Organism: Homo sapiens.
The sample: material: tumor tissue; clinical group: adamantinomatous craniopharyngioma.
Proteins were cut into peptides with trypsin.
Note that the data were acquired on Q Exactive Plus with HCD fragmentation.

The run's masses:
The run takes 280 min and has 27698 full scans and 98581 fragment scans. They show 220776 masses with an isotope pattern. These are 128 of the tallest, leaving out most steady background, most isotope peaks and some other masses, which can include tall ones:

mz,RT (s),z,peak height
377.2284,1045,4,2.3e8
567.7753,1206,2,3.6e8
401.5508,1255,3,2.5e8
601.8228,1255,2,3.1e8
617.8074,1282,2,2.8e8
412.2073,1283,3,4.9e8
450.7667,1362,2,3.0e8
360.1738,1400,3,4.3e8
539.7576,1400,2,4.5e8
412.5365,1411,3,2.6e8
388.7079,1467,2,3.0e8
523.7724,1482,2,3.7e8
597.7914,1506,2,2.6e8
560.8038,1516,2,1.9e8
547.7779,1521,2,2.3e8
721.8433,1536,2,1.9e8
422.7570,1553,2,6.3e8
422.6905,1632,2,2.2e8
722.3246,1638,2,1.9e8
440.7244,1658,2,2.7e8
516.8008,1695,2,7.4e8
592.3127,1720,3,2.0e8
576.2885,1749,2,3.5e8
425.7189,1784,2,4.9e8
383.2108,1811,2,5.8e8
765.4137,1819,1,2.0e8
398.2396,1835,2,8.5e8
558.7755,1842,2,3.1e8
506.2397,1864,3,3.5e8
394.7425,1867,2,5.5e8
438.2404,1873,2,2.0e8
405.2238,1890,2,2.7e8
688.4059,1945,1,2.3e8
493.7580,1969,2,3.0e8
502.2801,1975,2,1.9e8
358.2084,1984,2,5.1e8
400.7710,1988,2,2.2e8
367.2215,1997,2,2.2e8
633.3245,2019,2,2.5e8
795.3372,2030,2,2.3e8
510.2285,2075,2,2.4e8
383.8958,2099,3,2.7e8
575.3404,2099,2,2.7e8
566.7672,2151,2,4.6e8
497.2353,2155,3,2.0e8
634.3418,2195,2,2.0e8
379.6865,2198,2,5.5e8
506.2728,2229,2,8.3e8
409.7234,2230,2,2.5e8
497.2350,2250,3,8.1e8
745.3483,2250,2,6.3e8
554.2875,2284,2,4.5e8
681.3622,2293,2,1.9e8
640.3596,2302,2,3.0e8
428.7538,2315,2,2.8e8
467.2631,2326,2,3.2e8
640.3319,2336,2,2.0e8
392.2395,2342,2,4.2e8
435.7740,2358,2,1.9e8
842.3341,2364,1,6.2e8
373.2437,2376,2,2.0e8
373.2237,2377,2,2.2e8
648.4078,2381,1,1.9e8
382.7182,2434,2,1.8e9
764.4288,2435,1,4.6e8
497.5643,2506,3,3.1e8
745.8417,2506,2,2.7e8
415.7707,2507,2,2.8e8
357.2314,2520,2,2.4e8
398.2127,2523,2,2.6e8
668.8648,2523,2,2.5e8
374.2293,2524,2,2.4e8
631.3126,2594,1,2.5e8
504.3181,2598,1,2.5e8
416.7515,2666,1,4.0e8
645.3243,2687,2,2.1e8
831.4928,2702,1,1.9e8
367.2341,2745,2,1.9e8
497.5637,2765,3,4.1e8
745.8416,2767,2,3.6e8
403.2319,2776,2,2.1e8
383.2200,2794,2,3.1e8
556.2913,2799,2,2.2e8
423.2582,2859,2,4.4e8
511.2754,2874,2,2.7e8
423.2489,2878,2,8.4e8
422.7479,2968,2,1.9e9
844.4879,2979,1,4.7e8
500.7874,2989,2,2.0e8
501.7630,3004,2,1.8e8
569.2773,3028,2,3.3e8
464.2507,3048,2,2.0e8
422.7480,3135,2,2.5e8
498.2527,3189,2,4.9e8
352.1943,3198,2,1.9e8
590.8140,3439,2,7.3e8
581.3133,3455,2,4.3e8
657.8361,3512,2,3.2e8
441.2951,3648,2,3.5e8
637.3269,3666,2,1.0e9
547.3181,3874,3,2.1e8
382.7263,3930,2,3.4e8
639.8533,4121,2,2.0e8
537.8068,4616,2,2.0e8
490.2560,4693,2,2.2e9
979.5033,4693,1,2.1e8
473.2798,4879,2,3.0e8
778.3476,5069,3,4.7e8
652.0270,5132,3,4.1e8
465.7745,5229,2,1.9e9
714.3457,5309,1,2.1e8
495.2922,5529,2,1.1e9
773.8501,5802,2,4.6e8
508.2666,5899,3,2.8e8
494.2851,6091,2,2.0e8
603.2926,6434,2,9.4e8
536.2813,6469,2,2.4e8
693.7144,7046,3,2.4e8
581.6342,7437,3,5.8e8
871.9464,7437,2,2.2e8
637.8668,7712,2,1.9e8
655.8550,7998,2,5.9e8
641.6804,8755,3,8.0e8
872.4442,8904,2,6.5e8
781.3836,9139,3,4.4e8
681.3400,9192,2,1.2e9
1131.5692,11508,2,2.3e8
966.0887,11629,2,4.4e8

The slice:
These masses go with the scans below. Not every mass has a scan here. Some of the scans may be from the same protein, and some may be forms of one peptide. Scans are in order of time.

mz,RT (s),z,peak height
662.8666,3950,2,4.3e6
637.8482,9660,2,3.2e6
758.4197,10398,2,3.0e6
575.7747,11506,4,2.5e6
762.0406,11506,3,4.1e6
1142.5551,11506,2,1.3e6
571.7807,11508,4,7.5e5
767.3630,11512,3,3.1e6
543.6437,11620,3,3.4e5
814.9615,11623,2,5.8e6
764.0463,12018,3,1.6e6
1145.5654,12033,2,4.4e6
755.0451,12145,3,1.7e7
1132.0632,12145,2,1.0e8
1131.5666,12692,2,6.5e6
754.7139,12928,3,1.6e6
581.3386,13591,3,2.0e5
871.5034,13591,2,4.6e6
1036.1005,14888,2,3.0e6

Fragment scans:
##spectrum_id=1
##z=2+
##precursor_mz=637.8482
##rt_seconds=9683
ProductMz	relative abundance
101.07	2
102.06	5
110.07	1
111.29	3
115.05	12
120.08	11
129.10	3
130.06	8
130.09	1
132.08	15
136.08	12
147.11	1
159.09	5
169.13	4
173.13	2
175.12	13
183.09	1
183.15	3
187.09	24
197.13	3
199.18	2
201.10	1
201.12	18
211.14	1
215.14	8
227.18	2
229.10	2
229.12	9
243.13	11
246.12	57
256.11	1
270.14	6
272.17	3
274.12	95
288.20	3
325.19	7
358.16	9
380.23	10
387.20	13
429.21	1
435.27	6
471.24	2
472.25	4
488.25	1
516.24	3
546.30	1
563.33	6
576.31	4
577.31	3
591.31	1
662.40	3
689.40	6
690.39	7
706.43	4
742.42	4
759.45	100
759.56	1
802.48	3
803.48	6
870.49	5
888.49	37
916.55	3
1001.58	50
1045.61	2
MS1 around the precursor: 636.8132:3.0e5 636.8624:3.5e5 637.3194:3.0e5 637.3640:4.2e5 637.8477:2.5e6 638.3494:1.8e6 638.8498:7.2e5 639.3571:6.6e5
Labelled peaks:
  175.12 y1 +R
  288.20 y2 +L
  435.27 y3 +F
  563.33 y4 +Q
  662.40 y5 +V
  759.45 y6 +P
  380.23 y6(2+)
  888.49 y7 +E
  1001.58 y8 +L
  274.12 b2 +SW
  387.20 b3 +L
  516.24 b4 +E
  546.30 y4-17
  742.42 y6-17
  870.49 y7-18
  256.11 b2-18
  246.12 a2
  488.25 a4
  169.13 int. PV-28
  197.13 int. PV
  215.14 int. LE-28
  243.13 int. LE
  325.19 int. PVQ
  429.21 int. WLE
  472.25 int. PVQF
  101.07 immonium Q
  102.06 immonium E
  120.08 immonium F
  159.09 immonium W
Best hit: SWLEPVQFLR
Est. probability: 0.99
Protein: Somatotropin (GH1, P01241)

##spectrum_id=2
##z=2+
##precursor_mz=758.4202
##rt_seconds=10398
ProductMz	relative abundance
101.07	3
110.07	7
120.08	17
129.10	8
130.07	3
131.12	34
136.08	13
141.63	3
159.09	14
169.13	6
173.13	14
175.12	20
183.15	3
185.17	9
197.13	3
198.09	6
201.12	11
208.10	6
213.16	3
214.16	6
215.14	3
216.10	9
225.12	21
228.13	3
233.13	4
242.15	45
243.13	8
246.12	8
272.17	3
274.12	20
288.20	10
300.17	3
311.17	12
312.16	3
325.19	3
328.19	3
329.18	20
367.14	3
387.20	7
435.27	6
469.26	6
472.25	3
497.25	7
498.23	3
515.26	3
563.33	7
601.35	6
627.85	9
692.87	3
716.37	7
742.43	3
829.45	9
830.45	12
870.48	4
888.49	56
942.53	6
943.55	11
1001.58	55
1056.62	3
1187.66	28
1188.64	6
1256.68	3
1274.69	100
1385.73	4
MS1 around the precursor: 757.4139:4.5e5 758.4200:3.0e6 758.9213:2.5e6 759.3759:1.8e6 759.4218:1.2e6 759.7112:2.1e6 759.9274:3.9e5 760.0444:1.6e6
Against scan 1, this peptide measures about 241.14 Da heavier. The peaks in common include that scan's y1, y2, y3, y4, y7 and y8. Shifted by that mass: scan 1's b2 to 515.26 (b4 here).
Labelled peaks:
  175.12 y1 +R
  288.20 y2 +L
  435.27 y3 +F
  563.33 y4 +Q
  888.49 y7 +EPV
  1001.58 y8 +L
  1187.66 y9 +W
  1274.69 y10 +S
  242.15 b2 +IQ
  329.18 b3 +S
  515.26 b4 +W
  742.43 y6-17
  870.48 y7-18
  1256.68 y10-18
  1385.73 y11-17
  692.87 y11-18(2+)
  225.12 b2-17
  311.17 b3-18
  312.16 b3-17
  497.25 b4-18
  498.23 b4-17
  214.16 a2
  169.13 int. PV-28
  197.13 int. PV
  198.09 int. QS-18
  215.14 int. LE-28
  216.10 int. QS
  228.13 int. VQ
  243.13 int. LE
  246.12 int. SW-28
  272.17 int. WL-28
  274.12 int. SW
  300.17 int. WL
  325.19 int. PVQ
  387.20 int. SWL
  472.25 int. PVQF
  101.07 immonium Q
  120.08 immonium F
  159.09 immonium W
Best hit: IQSWLEPVQFLR
Est. probability: 0.99
Protein: Somatotropin (GH1, P01241)

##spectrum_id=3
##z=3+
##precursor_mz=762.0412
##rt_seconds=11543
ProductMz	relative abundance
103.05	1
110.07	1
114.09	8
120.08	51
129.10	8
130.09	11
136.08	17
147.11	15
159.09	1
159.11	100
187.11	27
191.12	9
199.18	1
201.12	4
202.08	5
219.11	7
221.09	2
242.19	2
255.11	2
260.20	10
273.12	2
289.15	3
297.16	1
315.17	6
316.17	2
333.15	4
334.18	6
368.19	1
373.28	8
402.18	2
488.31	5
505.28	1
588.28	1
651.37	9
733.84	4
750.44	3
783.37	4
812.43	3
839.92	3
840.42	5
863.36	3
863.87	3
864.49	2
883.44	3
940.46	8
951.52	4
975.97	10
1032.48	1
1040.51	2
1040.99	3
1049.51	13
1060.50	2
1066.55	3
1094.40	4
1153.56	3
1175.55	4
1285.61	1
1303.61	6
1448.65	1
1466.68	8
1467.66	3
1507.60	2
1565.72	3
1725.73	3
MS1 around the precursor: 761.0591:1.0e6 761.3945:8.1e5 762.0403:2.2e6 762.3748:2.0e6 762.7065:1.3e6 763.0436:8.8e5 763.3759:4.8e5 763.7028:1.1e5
Labelled peaks: -
Best hit: not identified

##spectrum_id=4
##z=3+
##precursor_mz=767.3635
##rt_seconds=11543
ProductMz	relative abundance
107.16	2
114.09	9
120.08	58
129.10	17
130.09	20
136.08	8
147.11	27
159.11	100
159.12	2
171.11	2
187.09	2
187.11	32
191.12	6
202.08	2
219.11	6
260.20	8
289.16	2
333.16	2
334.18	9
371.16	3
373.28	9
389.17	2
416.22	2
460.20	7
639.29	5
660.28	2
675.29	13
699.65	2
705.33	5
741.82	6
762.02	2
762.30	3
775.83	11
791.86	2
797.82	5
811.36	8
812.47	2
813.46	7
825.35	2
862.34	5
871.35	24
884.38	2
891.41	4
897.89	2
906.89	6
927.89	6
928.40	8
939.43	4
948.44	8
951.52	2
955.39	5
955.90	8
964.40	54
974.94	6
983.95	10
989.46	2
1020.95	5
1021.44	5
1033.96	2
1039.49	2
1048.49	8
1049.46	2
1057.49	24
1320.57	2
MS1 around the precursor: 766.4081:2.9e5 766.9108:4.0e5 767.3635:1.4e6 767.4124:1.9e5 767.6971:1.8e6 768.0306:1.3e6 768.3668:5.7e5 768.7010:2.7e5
Labelled peaks:
  147.11 y1 +K
  260.20 y2 +L
  373.28 y3 +L
  951.52 y8
  660.28 y12(2+)
  741.82 y13(2+) +Y
  891.41 y16(2+) +SLV
  948.44 y17(2+) +N
  983.95 y18(2+) +A
  1057.49 y19(2+) +F
  705.33 y19(3+)
  187.11 b2 +SV
  334.18 b3 +F
  129.10 y1-18
  130.09 y1-17
  939.43 y17-18(2+)
  974.94 y18-18(2+)
  1048.49 y19-18(2+)
  159.11 a2
  191.12 int. FA-28
  202.08 int. NS
  219.11 int. FA
  333.16 int. FAN
  120.08 immonium F
  136.08 immonium Y
Best hit: SVFANSLVYGASDSNVYDLLK with a calcium ion in place of two protons (+37.947 Da); the site is not settled
Est. probability: 0.90
Protein: Somatotropin (GH1, P01241)

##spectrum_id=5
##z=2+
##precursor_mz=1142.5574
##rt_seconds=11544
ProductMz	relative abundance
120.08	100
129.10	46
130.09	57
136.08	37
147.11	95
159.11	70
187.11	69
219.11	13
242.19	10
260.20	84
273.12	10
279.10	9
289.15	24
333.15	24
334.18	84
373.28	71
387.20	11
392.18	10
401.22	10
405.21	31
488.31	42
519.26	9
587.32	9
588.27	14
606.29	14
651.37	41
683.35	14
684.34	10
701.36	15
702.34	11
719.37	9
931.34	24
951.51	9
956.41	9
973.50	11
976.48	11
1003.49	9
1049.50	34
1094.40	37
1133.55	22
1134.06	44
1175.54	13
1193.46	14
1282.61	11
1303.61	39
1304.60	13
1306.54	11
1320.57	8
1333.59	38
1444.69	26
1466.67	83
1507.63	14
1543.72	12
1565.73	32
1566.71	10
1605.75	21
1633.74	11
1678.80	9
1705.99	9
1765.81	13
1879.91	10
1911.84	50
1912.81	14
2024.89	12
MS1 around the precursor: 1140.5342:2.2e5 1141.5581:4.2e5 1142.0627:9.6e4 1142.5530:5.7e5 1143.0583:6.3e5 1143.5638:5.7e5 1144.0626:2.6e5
Against scan 4, this peptide measures about 15.97 Da lighter. The peaks in common include scan 4's b2, b3, y1, y2, y3 and y8. Shifted by that mass, divided by the ion's charge: scan 4's y19(2+) to 1049.50.
Labelled peaks:
  147.11 y1 +K
  260.20 y2 +L
  373.28 y3 +L
  488.31 y4 +D
  651.37 y5 +Y
  951.51 y8 +SNV
  1175.54 y10 +SD[+21.9819]
  588.27 y10(2+)
  1303.61 y12 +GA
  1466.67 y13 +Y
  1565.73 y14 +V
  1678.80 y15 +L
  1879.91 y17 +NS
  1049.50 y19(2+) +FA
  187.11 b2 +SV
  334.18 b3 +F
  405.21 b4 +A
  519.26 b5 +N
  606.29 b6 +S
  719.37 b7 +L
  1333.59 b13
  1633.74 b16 +SNV
  1911.84 b18 +YD
  2024.89 b19 +L
  129.10 y1-18
  130.09 y1-17
  242.19 y2-18
  387.20 b4-18
  701.36 b7-18
  702.34 b7-17
  159.11 a2
  1605.75 a16
  1133.55 precursor-18(2+)
  1134.06 precursor-17(2+)
  219.11 int. FA
  273.12 int. ANS
  279.10 int. YD
  333.15 int. FAN
  392.18 int. YDL
  120.08 immonium F
  136.08 immonium Y
Best hit: SVFANSLVYGASDSNVYDLLK and a sodium ion in place of a proton (+21.982 Da), position not fixed by the fragments
Est. probability: 0.90
Protein: Somatotropin (GH1, P01241)

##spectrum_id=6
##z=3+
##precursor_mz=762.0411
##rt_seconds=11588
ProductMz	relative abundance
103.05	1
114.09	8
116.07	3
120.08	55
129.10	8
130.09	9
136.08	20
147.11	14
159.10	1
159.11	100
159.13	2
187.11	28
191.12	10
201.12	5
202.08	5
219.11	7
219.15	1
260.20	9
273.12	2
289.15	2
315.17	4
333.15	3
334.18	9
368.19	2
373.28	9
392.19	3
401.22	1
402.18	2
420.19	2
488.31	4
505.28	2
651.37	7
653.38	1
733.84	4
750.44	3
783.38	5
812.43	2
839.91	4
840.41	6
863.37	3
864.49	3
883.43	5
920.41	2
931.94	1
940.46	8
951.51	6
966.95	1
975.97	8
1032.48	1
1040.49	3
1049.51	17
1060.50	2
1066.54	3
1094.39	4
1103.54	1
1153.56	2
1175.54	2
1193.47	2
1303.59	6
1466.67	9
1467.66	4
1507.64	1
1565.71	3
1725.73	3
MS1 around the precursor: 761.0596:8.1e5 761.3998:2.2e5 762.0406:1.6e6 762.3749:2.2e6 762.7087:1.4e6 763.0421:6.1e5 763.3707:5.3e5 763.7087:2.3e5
The same neutral mass and time as scan 5, whose y4, y5, y8, y10, y12, y13, y14 and y19(2+) are here too. So it is probably the same peptide, although on its own this scan gives no match.
Labelled peaks: -
Best hit: unknown

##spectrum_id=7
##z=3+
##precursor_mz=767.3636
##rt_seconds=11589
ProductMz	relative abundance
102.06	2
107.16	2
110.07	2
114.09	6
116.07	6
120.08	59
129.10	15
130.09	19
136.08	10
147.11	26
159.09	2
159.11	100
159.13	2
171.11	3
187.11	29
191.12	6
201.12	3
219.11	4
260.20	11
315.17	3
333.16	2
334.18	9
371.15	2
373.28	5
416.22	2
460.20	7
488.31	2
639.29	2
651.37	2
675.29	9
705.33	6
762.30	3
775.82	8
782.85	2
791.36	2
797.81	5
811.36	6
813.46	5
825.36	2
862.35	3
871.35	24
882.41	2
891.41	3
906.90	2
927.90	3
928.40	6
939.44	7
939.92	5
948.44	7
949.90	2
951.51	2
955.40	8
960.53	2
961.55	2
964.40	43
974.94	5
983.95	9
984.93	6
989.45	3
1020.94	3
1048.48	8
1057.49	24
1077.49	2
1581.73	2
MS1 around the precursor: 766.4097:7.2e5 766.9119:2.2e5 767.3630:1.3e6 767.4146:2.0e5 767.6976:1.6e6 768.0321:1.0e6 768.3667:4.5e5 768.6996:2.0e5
Same precursor as scan 4. Recurring here: that scan's y2, y3, y8, y16(2+), y17(2+), y18(2+), y19(2+) and y19(3+).
Labelled peaks:
  147.11 y1 +K
  260.20 y2 +L
  373.28 y3 +L
  488.31 y4 +D
  651.37 y5 +Y
  951.51 y8 +SNV
  1581.73 y14
  791.36 y14(2+)
  891.41 y16(2+) +SL
  948.44 y17(2+) +N
  983.95 y18(2+) +A
  1057.49 y19(2+) +F
  705.33 y19(3+)
  187.11 b2 +SV
  334.18 b3 +F
  129.10 y1-18
  130.09 y1-17
  782.85 y14-17(2+)
  882.41 y16-18(2+)
  939.44 y17-18(2+)
  939.92 y17-17(2+)
  974.94 y18-18(2+)
  1048.48 y19-18(2+)
  159.11 a2
  191.12 int. FA-28
  201.12 int. SL
  219.11 int. FA
  315.17 int. NSL
  333.16 int. FAN
  120.08 immonium F
  136.08 immonium Y
Best hit: SVFANSLVYGASDSNVYDLLK + a calcium ion in place of two protons (+37.947 Da) (site open)
Est. probability: 0.90
Protein: Somatotropin (GH1, P01241)

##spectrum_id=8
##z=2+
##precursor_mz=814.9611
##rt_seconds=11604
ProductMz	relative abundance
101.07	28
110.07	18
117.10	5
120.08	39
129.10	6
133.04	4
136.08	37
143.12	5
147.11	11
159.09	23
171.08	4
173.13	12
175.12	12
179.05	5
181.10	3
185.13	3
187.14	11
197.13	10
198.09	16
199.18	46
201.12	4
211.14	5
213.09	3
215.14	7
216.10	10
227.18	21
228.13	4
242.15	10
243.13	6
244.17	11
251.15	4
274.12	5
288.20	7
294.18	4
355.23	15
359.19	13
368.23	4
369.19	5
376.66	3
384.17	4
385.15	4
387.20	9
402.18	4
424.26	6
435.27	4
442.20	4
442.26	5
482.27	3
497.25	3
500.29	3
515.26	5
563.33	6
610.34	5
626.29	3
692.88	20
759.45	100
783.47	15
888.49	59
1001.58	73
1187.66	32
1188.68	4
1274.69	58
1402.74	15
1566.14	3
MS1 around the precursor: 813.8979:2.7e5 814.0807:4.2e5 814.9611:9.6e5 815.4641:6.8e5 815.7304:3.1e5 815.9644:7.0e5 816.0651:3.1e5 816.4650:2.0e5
Compared with scan 2, this peptide measures about 113.08 Da heavier. Recurring here: scan 2's y1, y2, y3, y4, y7, y8, y9 and y10. Moved by the same mass: that scan's b2 to 355.23 (b3 here), b3 to 442.26 (b4 here).
Labelled peaks:
  175.12 y1 +R
  288.20 y2 +L
  435.27 y3 +F
  563.33 y4 +Q
  759.45 y6 +PV
  888.49 y7 +E
  1001.58 y8 +L
  1187.66 y9 +W
  1274.69 y10 +S
  1402.74 y11 +Q
  227.18 b2 +LI
  355.23 b3 +Q
  442.26 b4 +S
  692.88 y11-18(2+)
  424.26 b4-18
  610.34 b5-18
  199.18 a2
  197.13 int. PV
  198.09 int. QS-18
  215.14 int. LE-28
  216.10 int. QS
  228.13 int. VQ
  242.15 int. IQ
  243.13 int. LE
  274.12 int. SW
  369.19 int. SWL-18
  384.17 int. QSW-18
  387.20 int. SWL
  402.18 int. QSW
  515.26 int. IQSW
  101.07 immonium Q
  120.08 immonium F
  159.09 immonium W
Best hit: LIQSWLEPVQFLR
Est. probability: 0.99
Protein: Somatotropin (GH1, P01241)

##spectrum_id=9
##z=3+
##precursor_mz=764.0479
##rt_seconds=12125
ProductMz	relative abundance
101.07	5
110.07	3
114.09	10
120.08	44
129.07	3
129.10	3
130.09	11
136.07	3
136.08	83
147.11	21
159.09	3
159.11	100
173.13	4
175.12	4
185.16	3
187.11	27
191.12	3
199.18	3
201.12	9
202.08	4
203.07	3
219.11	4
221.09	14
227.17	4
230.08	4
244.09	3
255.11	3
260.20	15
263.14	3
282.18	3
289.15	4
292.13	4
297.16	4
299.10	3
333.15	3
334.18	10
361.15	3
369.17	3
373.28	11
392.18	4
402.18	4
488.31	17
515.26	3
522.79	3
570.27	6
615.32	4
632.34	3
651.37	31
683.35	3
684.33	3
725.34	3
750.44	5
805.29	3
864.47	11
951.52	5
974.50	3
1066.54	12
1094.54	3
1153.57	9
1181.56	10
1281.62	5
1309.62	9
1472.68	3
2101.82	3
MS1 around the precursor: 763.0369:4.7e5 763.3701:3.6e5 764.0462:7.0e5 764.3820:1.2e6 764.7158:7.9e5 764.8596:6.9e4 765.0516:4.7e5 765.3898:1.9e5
Compared with scan 5, this peptide measures about 6.02 Da heavier. Shared peaks include scan 5's b2, b3, y1, y2, y3, y4, y5 and y8. Moved by the same mass: that scan's y10 to 1181.56, y12 to 1309.62, y13 to 1472.68.
Labelled peaks:
  147.11 y1 +K
  260.20 y2 +L
  373.28 y3 +L
  488.31 y4 +D
  651.37 y5 +Y
  750.44 y6 +V
  951.52 y8 +SN
  1066.54 y9 +D
  1181.56 y10 +S[+27.9949]
  1309.62 y12 +GA
  1472.68 y13 +Y
  187.11 b2 +SV
  334.18 b3 +F
  129.10 y1-18
  130.09 y1-17
  159.11 a2
  101.07 int. GA-28
  129.07 int. GA
  173.13 int. SL-28
  191.12 int. FA-28
  199.18 int. LL-28
  201.12 int. SL
  202.08 int. NS
  203.07 int. DS
  219.11 int. FA
  221.09 int. YG
  227.17 int. LL
  244.09 int. GAS[+27.9949]
  263.14 int. VY
  292.13 int. YGA
  333.15 int. FAN
  392.18 int. YDL
  120.08 immonium F
  136.08 immonium Y
Best hit: SVFANSLVYGAS[+27.9949]DSNVYDLLK
Est. probability: 0.75
Also possible: SVFANS[+27.9949]LVYGASDSNVYDLLK 0.05; another sequence or form 0.20
The fragments leave the site open.
Protein: Somatotropin (GH1, P01241), if the peptide is right

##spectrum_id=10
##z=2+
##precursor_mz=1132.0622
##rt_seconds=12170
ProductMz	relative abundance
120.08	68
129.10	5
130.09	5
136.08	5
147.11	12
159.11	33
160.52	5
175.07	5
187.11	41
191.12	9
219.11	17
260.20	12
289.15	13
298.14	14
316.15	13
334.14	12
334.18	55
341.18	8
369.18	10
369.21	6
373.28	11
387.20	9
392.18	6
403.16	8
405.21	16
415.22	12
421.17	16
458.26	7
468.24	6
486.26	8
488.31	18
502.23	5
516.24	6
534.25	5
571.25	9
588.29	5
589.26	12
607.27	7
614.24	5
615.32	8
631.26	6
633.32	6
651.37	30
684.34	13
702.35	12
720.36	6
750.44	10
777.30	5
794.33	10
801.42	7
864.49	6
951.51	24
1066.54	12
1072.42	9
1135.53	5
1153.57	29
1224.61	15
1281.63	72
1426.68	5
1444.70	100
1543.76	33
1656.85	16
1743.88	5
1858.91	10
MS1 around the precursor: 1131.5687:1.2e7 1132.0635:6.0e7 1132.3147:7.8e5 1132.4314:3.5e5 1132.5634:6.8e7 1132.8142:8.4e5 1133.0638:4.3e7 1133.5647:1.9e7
Compared with scan 5, the neutral mass is about 20.99 Da lighter. The peaks in common include that scan's b3, b4, y1, y2, y3, y4, y5 and y8. Shifted by that mass: that scan's y17 to 1858.91.
Labelled peaks:
  147.11 y1 +K
  260.20 y2 +L
  373.28 y3 +L
  488.31 y4 +D
  651.37 y5 +Y
  750.44 y6 +V
  864.49 y7 +N
  951.51 y8 +S
  1066.54 y9 +D
  1153.57 y10 +S
  1224.61 y11 +A
  1281.63 y12 +G
  1444.70 y13 +Y
  1543.76 y14 +V
  1656.85 y15 +L
  1743.88 y16 +S
  1858.91 y17 +N[+0.9840]
  187.11 b2 +SV
  334.18 b3 +F
  405.21 b4 +A
  607.27 b6 +N[+0.9840]S
  720.36 b7 +L
  129.10 y1-18
  130.09 y1-17
  1426.68 y13-18
  387.20 b4-18
  502.23 b5-18
  589.26 b6-18
  702.35 b7-18
  801.42 b8-18
  159.11 a2
  191.12 int. FA-28
  219.11 int. FA
  298.14 int. N[+0.9840]SL-18
  316.15 int. N[+0.9840]SL
  334.14 int. FAN[+0.9840]
  392.18 int. YDL
  415.22 int. N[+0.9840]SLV
  421.17 int. FAN[+0.9840]S
  120.08 immonium F
  136.08 immonium Y
Best hit: SVFAN[+0.9840]SLVYGASDSNVYDLLK
Est. probability: 0.99
Protein: Somatotropin (GH1, P01241)

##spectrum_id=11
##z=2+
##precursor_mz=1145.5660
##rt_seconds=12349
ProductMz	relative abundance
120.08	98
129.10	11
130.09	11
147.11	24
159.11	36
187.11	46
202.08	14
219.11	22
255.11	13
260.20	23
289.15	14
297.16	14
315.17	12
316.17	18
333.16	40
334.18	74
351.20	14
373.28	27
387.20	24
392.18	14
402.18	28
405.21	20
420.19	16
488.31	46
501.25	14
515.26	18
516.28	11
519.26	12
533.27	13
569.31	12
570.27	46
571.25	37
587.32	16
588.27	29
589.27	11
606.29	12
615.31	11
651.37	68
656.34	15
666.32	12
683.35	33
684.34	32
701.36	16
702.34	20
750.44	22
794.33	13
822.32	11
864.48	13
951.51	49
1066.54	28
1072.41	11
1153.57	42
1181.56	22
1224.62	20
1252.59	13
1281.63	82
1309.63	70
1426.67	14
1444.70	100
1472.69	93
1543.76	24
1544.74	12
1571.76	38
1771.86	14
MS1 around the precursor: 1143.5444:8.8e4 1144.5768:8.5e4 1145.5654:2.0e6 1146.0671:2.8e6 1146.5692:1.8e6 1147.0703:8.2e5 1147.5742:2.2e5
Relative to scan 5, the neutral mass is about 6.02 Da heavier. Shared peaks include that scan's b5, b6, y1, y2, y3, y4, y5 and y8. Moved by the same mass: that scan's y10 to 1181.56, y12 to 1309.63, y13 to 1472.69, y14 to 1571.76.
Labelled peaks:
  147.11 y1 +K
  260.20 y2 +L
  373.28 y3 +L
  488.31 y4 +D
  651.37 y5 +Y
  750.44 y6 +V
  864.48 y7 +N
  951.51 y8 +S
  1066.54 y9 +D
  1181.56 y10 +S[+27.9949]
  1309.63 y12 +GA
  1472.69 y13 +Y
  1571.76 y14 +V
  1771.86 y16 +SL
  187.11 b2 +SV
  334.18 b3 +F
  405.21 b4 +A
  519.26 b5 +N
  606.29 b6 +S
  129.10 y1-18
  130.09 y1-17
  316.17 b3-18
  387.20 b4-18
  501.25 b5-18
  588.27 b6-18
  589.27 b6-17
  701.36 b7-18
  702.34 b7-17
  159.11 a2
  202.08 int. NS
  219.11 int. FA
  297.16 int. NSL-18
  315.17 int. NSL
  333.16 int. FAN
  392.18 int. YDL
  420.19 int. FANS
  120.08 immonium F
Best hit: SVFANSLVYGAS[+27.9949]DSNVYDLLK
Est. probability: 0.65
Also possible: another sequence or form 0.35
Protein: Somatotropin (GH1, P01241), if the peptide is right

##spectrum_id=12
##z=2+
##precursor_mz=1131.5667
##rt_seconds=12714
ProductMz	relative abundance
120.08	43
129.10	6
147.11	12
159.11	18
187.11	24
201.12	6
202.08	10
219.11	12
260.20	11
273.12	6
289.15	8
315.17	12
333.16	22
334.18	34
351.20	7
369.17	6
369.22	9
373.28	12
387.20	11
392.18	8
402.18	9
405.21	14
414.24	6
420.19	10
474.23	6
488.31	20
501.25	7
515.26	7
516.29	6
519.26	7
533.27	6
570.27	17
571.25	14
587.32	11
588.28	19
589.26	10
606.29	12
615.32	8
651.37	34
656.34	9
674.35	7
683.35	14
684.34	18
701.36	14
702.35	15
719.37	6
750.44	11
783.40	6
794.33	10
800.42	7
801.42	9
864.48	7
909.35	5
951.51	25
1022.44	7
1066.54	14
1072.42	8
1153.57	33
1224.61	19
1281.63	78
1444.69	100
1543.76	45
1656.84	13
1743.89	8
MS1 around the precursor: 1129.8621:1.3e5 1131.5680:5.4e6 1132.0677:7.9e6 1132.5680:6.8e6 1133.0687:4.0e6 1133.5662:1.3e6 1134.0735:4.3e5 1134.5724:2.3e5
Relative to scan 10, the neutral mass is about 0.99 Da lighter. Recurring here: scan 10's y9, y10, y11, y12, y13, y14, y15 and y16. Shifted by that mass: that scan's b6 to 606.29, b7 to 719.37.
Labelled peaks:
  147.11 y1 +K
  260.20 y2 +L
  373.28 y3 +L
  488.31 y4 +D
  651.37 y5 +Y
  750.44 y6 +V
  864.48 y7 +N
  951.51 y8 +S
  1066.54 y9 +D
  1153.57 y10 +S
  1224.61 y11 +A
  1281.63 y12 +G
  1444.69 y13 +Y
  1543.76 y14 +V
  1656.84 y15 +L
  1743.89 y16 +S
  187.11 b2 +SV
  334.18 b3 +F
  405.21 b4 +A
  519.26 b5 +N
  606.29 b6 +S
  719.37 b7 +L
  129.10 y1-18
  387.20 b4-18
  501.25 b5-18
  588.28 b6-18
  589.26 b6-17
  701.36 b7-18
  702.35 b7-17
  800.42 b8-18
  801.42 b8-17
  159.11 a2
  201.12 int. SL
  202.08 int. NS
  219.11 int. FA
  273.12 int. ANS
  315.17 int. NSL
  333.16 int. FAN
  392.18 int. YDL
  414.24 int. NSLV
  420.19 int. FANS
  120.08 immonium F
Best hit: SVFANSLVYGASDSNVYDLLK
Est. probability: 0.99
Protein: Somatotropin (GH1, P01241)

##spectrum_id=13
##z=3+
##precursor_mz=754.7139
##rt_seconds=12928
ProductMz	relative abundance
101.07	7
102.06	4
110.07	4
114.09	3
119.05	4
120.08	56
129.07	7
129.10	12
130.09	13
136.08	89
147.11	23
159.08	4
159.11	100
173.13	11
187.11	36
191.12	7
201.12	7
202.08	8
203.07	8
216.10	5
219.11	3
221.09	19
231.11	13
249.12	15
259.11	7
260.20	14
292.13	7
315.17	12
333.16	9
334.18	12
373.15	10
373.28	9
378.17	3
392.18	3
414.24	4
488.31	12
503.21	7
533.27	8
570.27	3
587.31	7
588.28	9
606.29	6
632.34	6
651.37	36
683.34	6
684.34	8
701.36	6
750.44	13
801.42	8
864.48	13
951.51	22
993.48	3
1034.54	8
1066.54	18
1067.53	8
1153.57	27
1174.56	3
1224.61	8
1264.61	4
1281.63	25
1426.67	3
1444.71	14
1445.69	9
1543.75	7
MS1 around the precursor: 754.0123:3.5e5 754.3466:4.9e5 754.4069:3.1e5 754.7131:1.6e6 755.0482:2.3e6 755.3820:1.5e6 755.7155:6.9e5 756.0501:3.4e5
The same neutral mass as scan 12, at another charge, but 4 min later. The peaks in common include that scan's y7, y8, y9, y10, y11, y12, y13 and y14.
Labelled peaks:
  147.11 y1 +K
  260.20 y2 +L
  373.28 y3 +L
  488.31 y4 +D
  651.37 y5 +Y
  750.44 y6 +V
  864.48 y7 +N
  951.51 y8 +S
  1066.54 y9 +D
  1153.57 y10 +S
  1224.61 y11 +A
  1281.63 y12 +G
  1444.71 y13 +Y
  1543.75 y14 +V
  187.11 b2 +SV
  334.18 b3 +F
  606.29 b6 +ANS
  129.10 y1-18
  130.09 y1-17
  1264.61 y12-17
  1426.67 y13-18
  588.28 b6-18
  701.36 b7-18
  801.42 b8-17
  159.11 a2
  101.07 int. GA-28
  129.07 int. GA
  159.08 int. AS
  173.13 int. SL-28
  191.12 int. FA-28
  201.12 int. SL
  202.08 int. NS
  203.07 int. SD
  216.10 int. GAS
  219.11 int. FA
  221.09 int. YG
  292.13 int. YGA
  315.17 int. NSL
  333.16 int. FAN
  378.17 int. VYD
  392.18 int. YDL
  414.24 int. NSLV
  120.08 immonium F
  136.08 immonium Y
Best hit: SVFANSLVYGASDSNVYDLLK
Est. probability: 0.99
Protein: Somatotropin (GH1, P01241)

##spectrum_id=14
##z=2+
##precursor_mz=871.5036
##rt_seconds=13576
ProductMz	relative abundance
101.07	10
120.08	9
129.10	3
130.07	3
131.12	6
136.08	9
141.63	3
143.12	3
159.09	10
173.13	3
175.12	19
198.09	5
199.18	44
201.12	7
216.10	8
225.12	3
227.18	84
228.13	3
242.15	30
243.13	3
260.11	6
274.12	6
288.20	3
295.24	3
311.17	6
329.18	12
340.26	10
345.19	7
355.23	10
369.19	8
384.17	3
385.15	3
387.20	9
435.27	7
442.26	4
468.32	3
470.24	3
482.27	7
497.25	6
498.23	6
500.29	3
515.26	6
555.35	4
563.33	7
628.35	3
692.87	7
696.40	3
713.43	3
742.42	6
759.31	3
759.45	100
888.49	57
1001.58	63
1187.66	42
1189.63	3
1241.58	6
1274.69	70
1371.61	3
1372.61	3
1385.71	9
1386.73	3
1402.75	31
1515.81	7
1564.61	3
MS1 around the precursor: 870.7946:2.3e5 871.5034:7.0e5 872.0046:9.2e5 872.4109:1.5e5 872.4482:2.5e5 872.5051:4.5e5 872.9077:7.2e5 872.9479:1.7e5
Against scan 8, this peptide measures about 113.09 Da heavier. Shared peaks include scan 8's y3, y4, y6, y7, y8, y9, y10 and y11. Shifted by that mass: that scan's b3 to 468.32 (b4 here), b4 to 555.35 (b5 here).
Labelled peaks:
  175.12 y1 +R
  288.20 y2 +L
  435.27 y3 +F
  563.33 y4 +Q
  759.45 y6 +PV
  888.49 y7 +E
  1001.58 y8 +L
  1187.66 y9 +W
  1274.69 y10 +S
  1402.75 y11 +Q
  227.18 b2 +LL
  340.26 b3 +I
  468.32 b4 +Q
  555.35 b5 +S
  742.42 y6-17
  1385.71 y11-17
  692.87 y11-18(2+)
  199.18 a2
  198.09 int. QS-18
  216.10 int. QS
  225.12 int. LE-18
  228.13 int. VQ
  242.15 int. IQ
  243.13 int. LE
  274.12 int. SW
  311.17 int. IQS-18
  329.18 int. IQS
  355.23 int. LIQ
  369.19 int. SWL-18
  387.20 int. SWL
  442.26 int. LIQS
  515.26 int. IQSW
  101.07 immonium Q
  120.08 immonium F
  159.09 immonium W
Best hit: LLIQSWLEPVQFLR
Est. probability: 0.99
Protein: Somatotropin (GH1, P01241)

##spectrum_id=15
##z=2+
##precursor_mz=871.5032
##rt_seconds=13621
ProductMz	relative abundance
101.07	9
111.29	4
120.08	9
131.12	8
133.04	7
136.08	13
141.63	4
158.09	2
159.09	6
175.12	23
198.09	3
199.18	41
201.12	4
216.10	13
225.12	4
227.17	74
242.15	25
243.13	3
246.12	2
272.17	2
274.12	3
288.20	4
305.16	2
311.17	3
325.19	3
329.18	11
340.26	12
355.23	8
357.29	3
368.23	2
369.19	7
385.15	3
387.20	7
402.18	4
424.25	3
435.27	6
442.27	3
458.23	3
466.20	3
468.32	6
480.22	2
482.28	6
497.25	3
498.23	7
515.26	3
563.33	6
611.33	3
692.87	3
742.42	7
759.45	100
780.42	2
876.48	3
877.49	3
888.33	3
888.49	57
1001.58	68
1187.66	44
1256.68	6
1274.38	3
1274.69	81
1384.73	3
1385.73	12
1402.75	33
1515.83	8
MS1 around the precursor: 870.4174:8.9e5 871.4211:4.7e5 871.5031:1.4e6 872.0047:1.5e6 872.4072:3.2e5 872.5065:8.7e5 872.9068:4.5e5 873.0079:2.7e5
Same precursor as scan 14. Shared peaks include that scan's y3, y4, y6, y7, y8, y9, y10 and y11.
Labelled peaks:
  175.12 y1 +R
  288.20 y2 +L
  435.27 y3 +F
  563.33 y4 +Q
  759.45 y6 +PV
  888.49 y7 +E
  1001.58 y8 +L
  1187.66 y9 +W
  1274.69 y10 +S
  1402.75 y11 +Q
  1515.83 y12 +I
  227.17 b2 +LL
  340.26 b3 +I
  468.32 b4 +Q
  158.09 y1-17
  742.42 y6-17
  1256.68 y10-18
  1384.73 y11-18
  692.87 y11-18(2+)
  199.18 a2
  198.09 int. QS-18
  216.10 int. QS
  225.12 int. LE-18
  242.15 int. IQ
  243.13 int. LE
  246.12 int. SW-28
  274.12 int. SW
  311.17 int. IQS-18
  325.19 int. PVQ
  329.18 int. IQS
  355.23 int. LIQ
  369.19 int. SWL-18
  387.20 int. SWL
  402.18 int. QSW
  515.26 int. IQSW
  101.07 immonium Q
  120.08 immonium F
  159.09 immonium W
Best hit: LLIQSWLEPVQFLR
Est. probability: 0.99
Protein: Somatotropin (GH1, P01241)

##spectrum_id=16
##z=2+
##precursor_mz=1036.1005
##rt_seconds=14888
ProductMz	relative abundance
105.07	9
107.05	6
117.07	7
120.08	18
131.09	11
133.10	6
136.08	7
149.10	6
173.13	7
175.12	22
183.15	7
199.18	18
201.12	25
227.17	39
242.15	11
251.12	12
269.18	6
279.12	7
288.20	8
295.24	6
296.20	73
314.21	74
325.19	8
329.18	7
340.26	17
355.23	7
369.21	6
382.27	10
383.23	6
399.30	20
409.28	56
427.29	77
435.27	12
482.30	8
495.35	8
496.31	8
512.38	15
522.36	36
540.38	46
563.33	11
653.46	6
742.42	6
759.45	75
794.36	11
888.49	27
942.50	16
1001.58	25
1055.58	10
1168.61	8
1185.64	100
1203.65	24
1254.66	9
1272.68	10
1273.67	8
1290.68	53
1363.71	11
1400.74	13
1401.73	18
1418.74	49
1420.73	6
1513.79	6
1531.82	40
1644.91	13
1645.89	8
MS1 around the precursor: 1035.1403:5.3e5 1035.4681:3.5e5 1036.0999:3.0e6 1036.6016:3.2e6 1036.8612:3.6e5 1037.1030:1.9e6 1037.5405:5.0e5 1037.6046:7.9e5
Compared with scan 14, the neutral mass is about 329.19 Da heavier. Recurring here: scan 14's y1, y2, y3, y4, y6, y7 and y8.
Labelled peaks:
  175.12 y1 +R
  288.20 y2 +L
  435.27 y3 +F
  563.33 y4 +Q
  759.45 y6 +PV
  888.49 y7 +E
  1001.58 y8 +L
  1203.65 y9 +W[+15.9949]
  1290.68 y10 +S
  1418.74 y11 +Q
  1531.82 y12 +I
  1644.91 y13 +L
  201.12 b2 +IS
  314.21 b3 +L
  427.29 b4 +L
  540.38 b5 +L
  653.46 b6 +I
  742.42 y6-17
  1185.64 y9-18
  1272.68 y10-18
  1400.74 y11-18
  1401.73 y11-17
  296.20 b3-18
  409.28 b4-18
  522.36 b5-18
  173.13 a2
  399.30 a4
  512.38 a5
  199.18 int. LL-28
  227.17 int. LL
  242.15 int. IQ
  325.19 int. PVQ
  329.18 int. IQS
  340.26 int. LLL
  355.23 int. LIQ
  120.08 immonium F
Best hit: ISLLLIQSW[+15.9949]LEPVQFLR
Est. probability: 0.90
Protein: Somatotropin (GH1, P01241)

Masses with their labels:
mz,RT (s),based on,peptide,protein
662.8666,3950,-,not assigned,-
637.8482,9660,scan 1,SWLEPVQFLR,GH1
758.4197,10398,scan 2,IQSWLEPVQFLR,GH1
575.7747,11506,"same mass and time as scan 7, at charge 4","SVFANSLVYGASDSNVYDLLK, carrying a calcium ion in place of two protons (+37.947 Da) at an undetermined site",GH1
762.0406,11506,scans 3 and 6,not assigned,-
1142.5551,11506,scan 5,SVFANSLVYGASDSNVYDLLK with a sodium ion in place of a proton (+21.982 Da) (unlocalised),GH1
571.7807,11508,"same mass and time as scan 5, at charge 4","SVFANSLVYGASDSNVYDLLK plus a sodium ion in place of a proton (+21.982 Da), site not determined",GH1
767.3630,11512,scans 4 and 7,"SVFANSLVYGASDSNVYDLLK and a calcium ion in place of two protons (+37.947 Da), position not fixed by the fragments",GH1
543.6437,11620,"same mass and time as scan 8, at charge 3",LIQSWLEPVQFLR,GH1
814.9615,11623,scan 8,LIQSWLEPVQFLR,GH1
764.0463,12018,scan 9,SVFANSLVYGAS[+27.9949]DSNVYDLLK (uncertain),"GH1, if the peptide is right"
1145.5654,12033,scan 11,SVFANSLVYGAS[+27.9949]DSNVYDLLK (uncertain),"GH1, if the peptide is right"
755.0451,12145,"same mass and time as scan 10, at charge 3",SVFAN[+0.9840]SLVYGASDSNVYDLLK,GH1
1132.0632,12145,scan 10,SVFAN[+0.9840]SLVYGASDSNVYDLLK,GH1
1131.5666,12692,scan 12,SVFANSLVYGASDSNVYDLLK,GH1
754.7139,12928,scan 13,SVFANSLVYGASDSNVYDLLK,GH1
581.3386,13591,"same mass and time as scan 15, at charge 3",LLIQSWLEPVQFLR,GH1
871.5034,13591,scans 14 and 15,LLIQSWLEPVQFLR,GH1
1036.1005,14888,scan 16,ISLLLIQSW[+15.9949]LEPVQFLR,GH1

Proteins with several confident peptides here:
- Scans 1, 2, 4, 5, 7, 8, 10, 12, 13, 14, 15 and 16: 6 peptides of Somatotropin (GH1, P01241). These scans cover residues 104-141 of its 217 residues. Scans 9 and 11 may belong here too.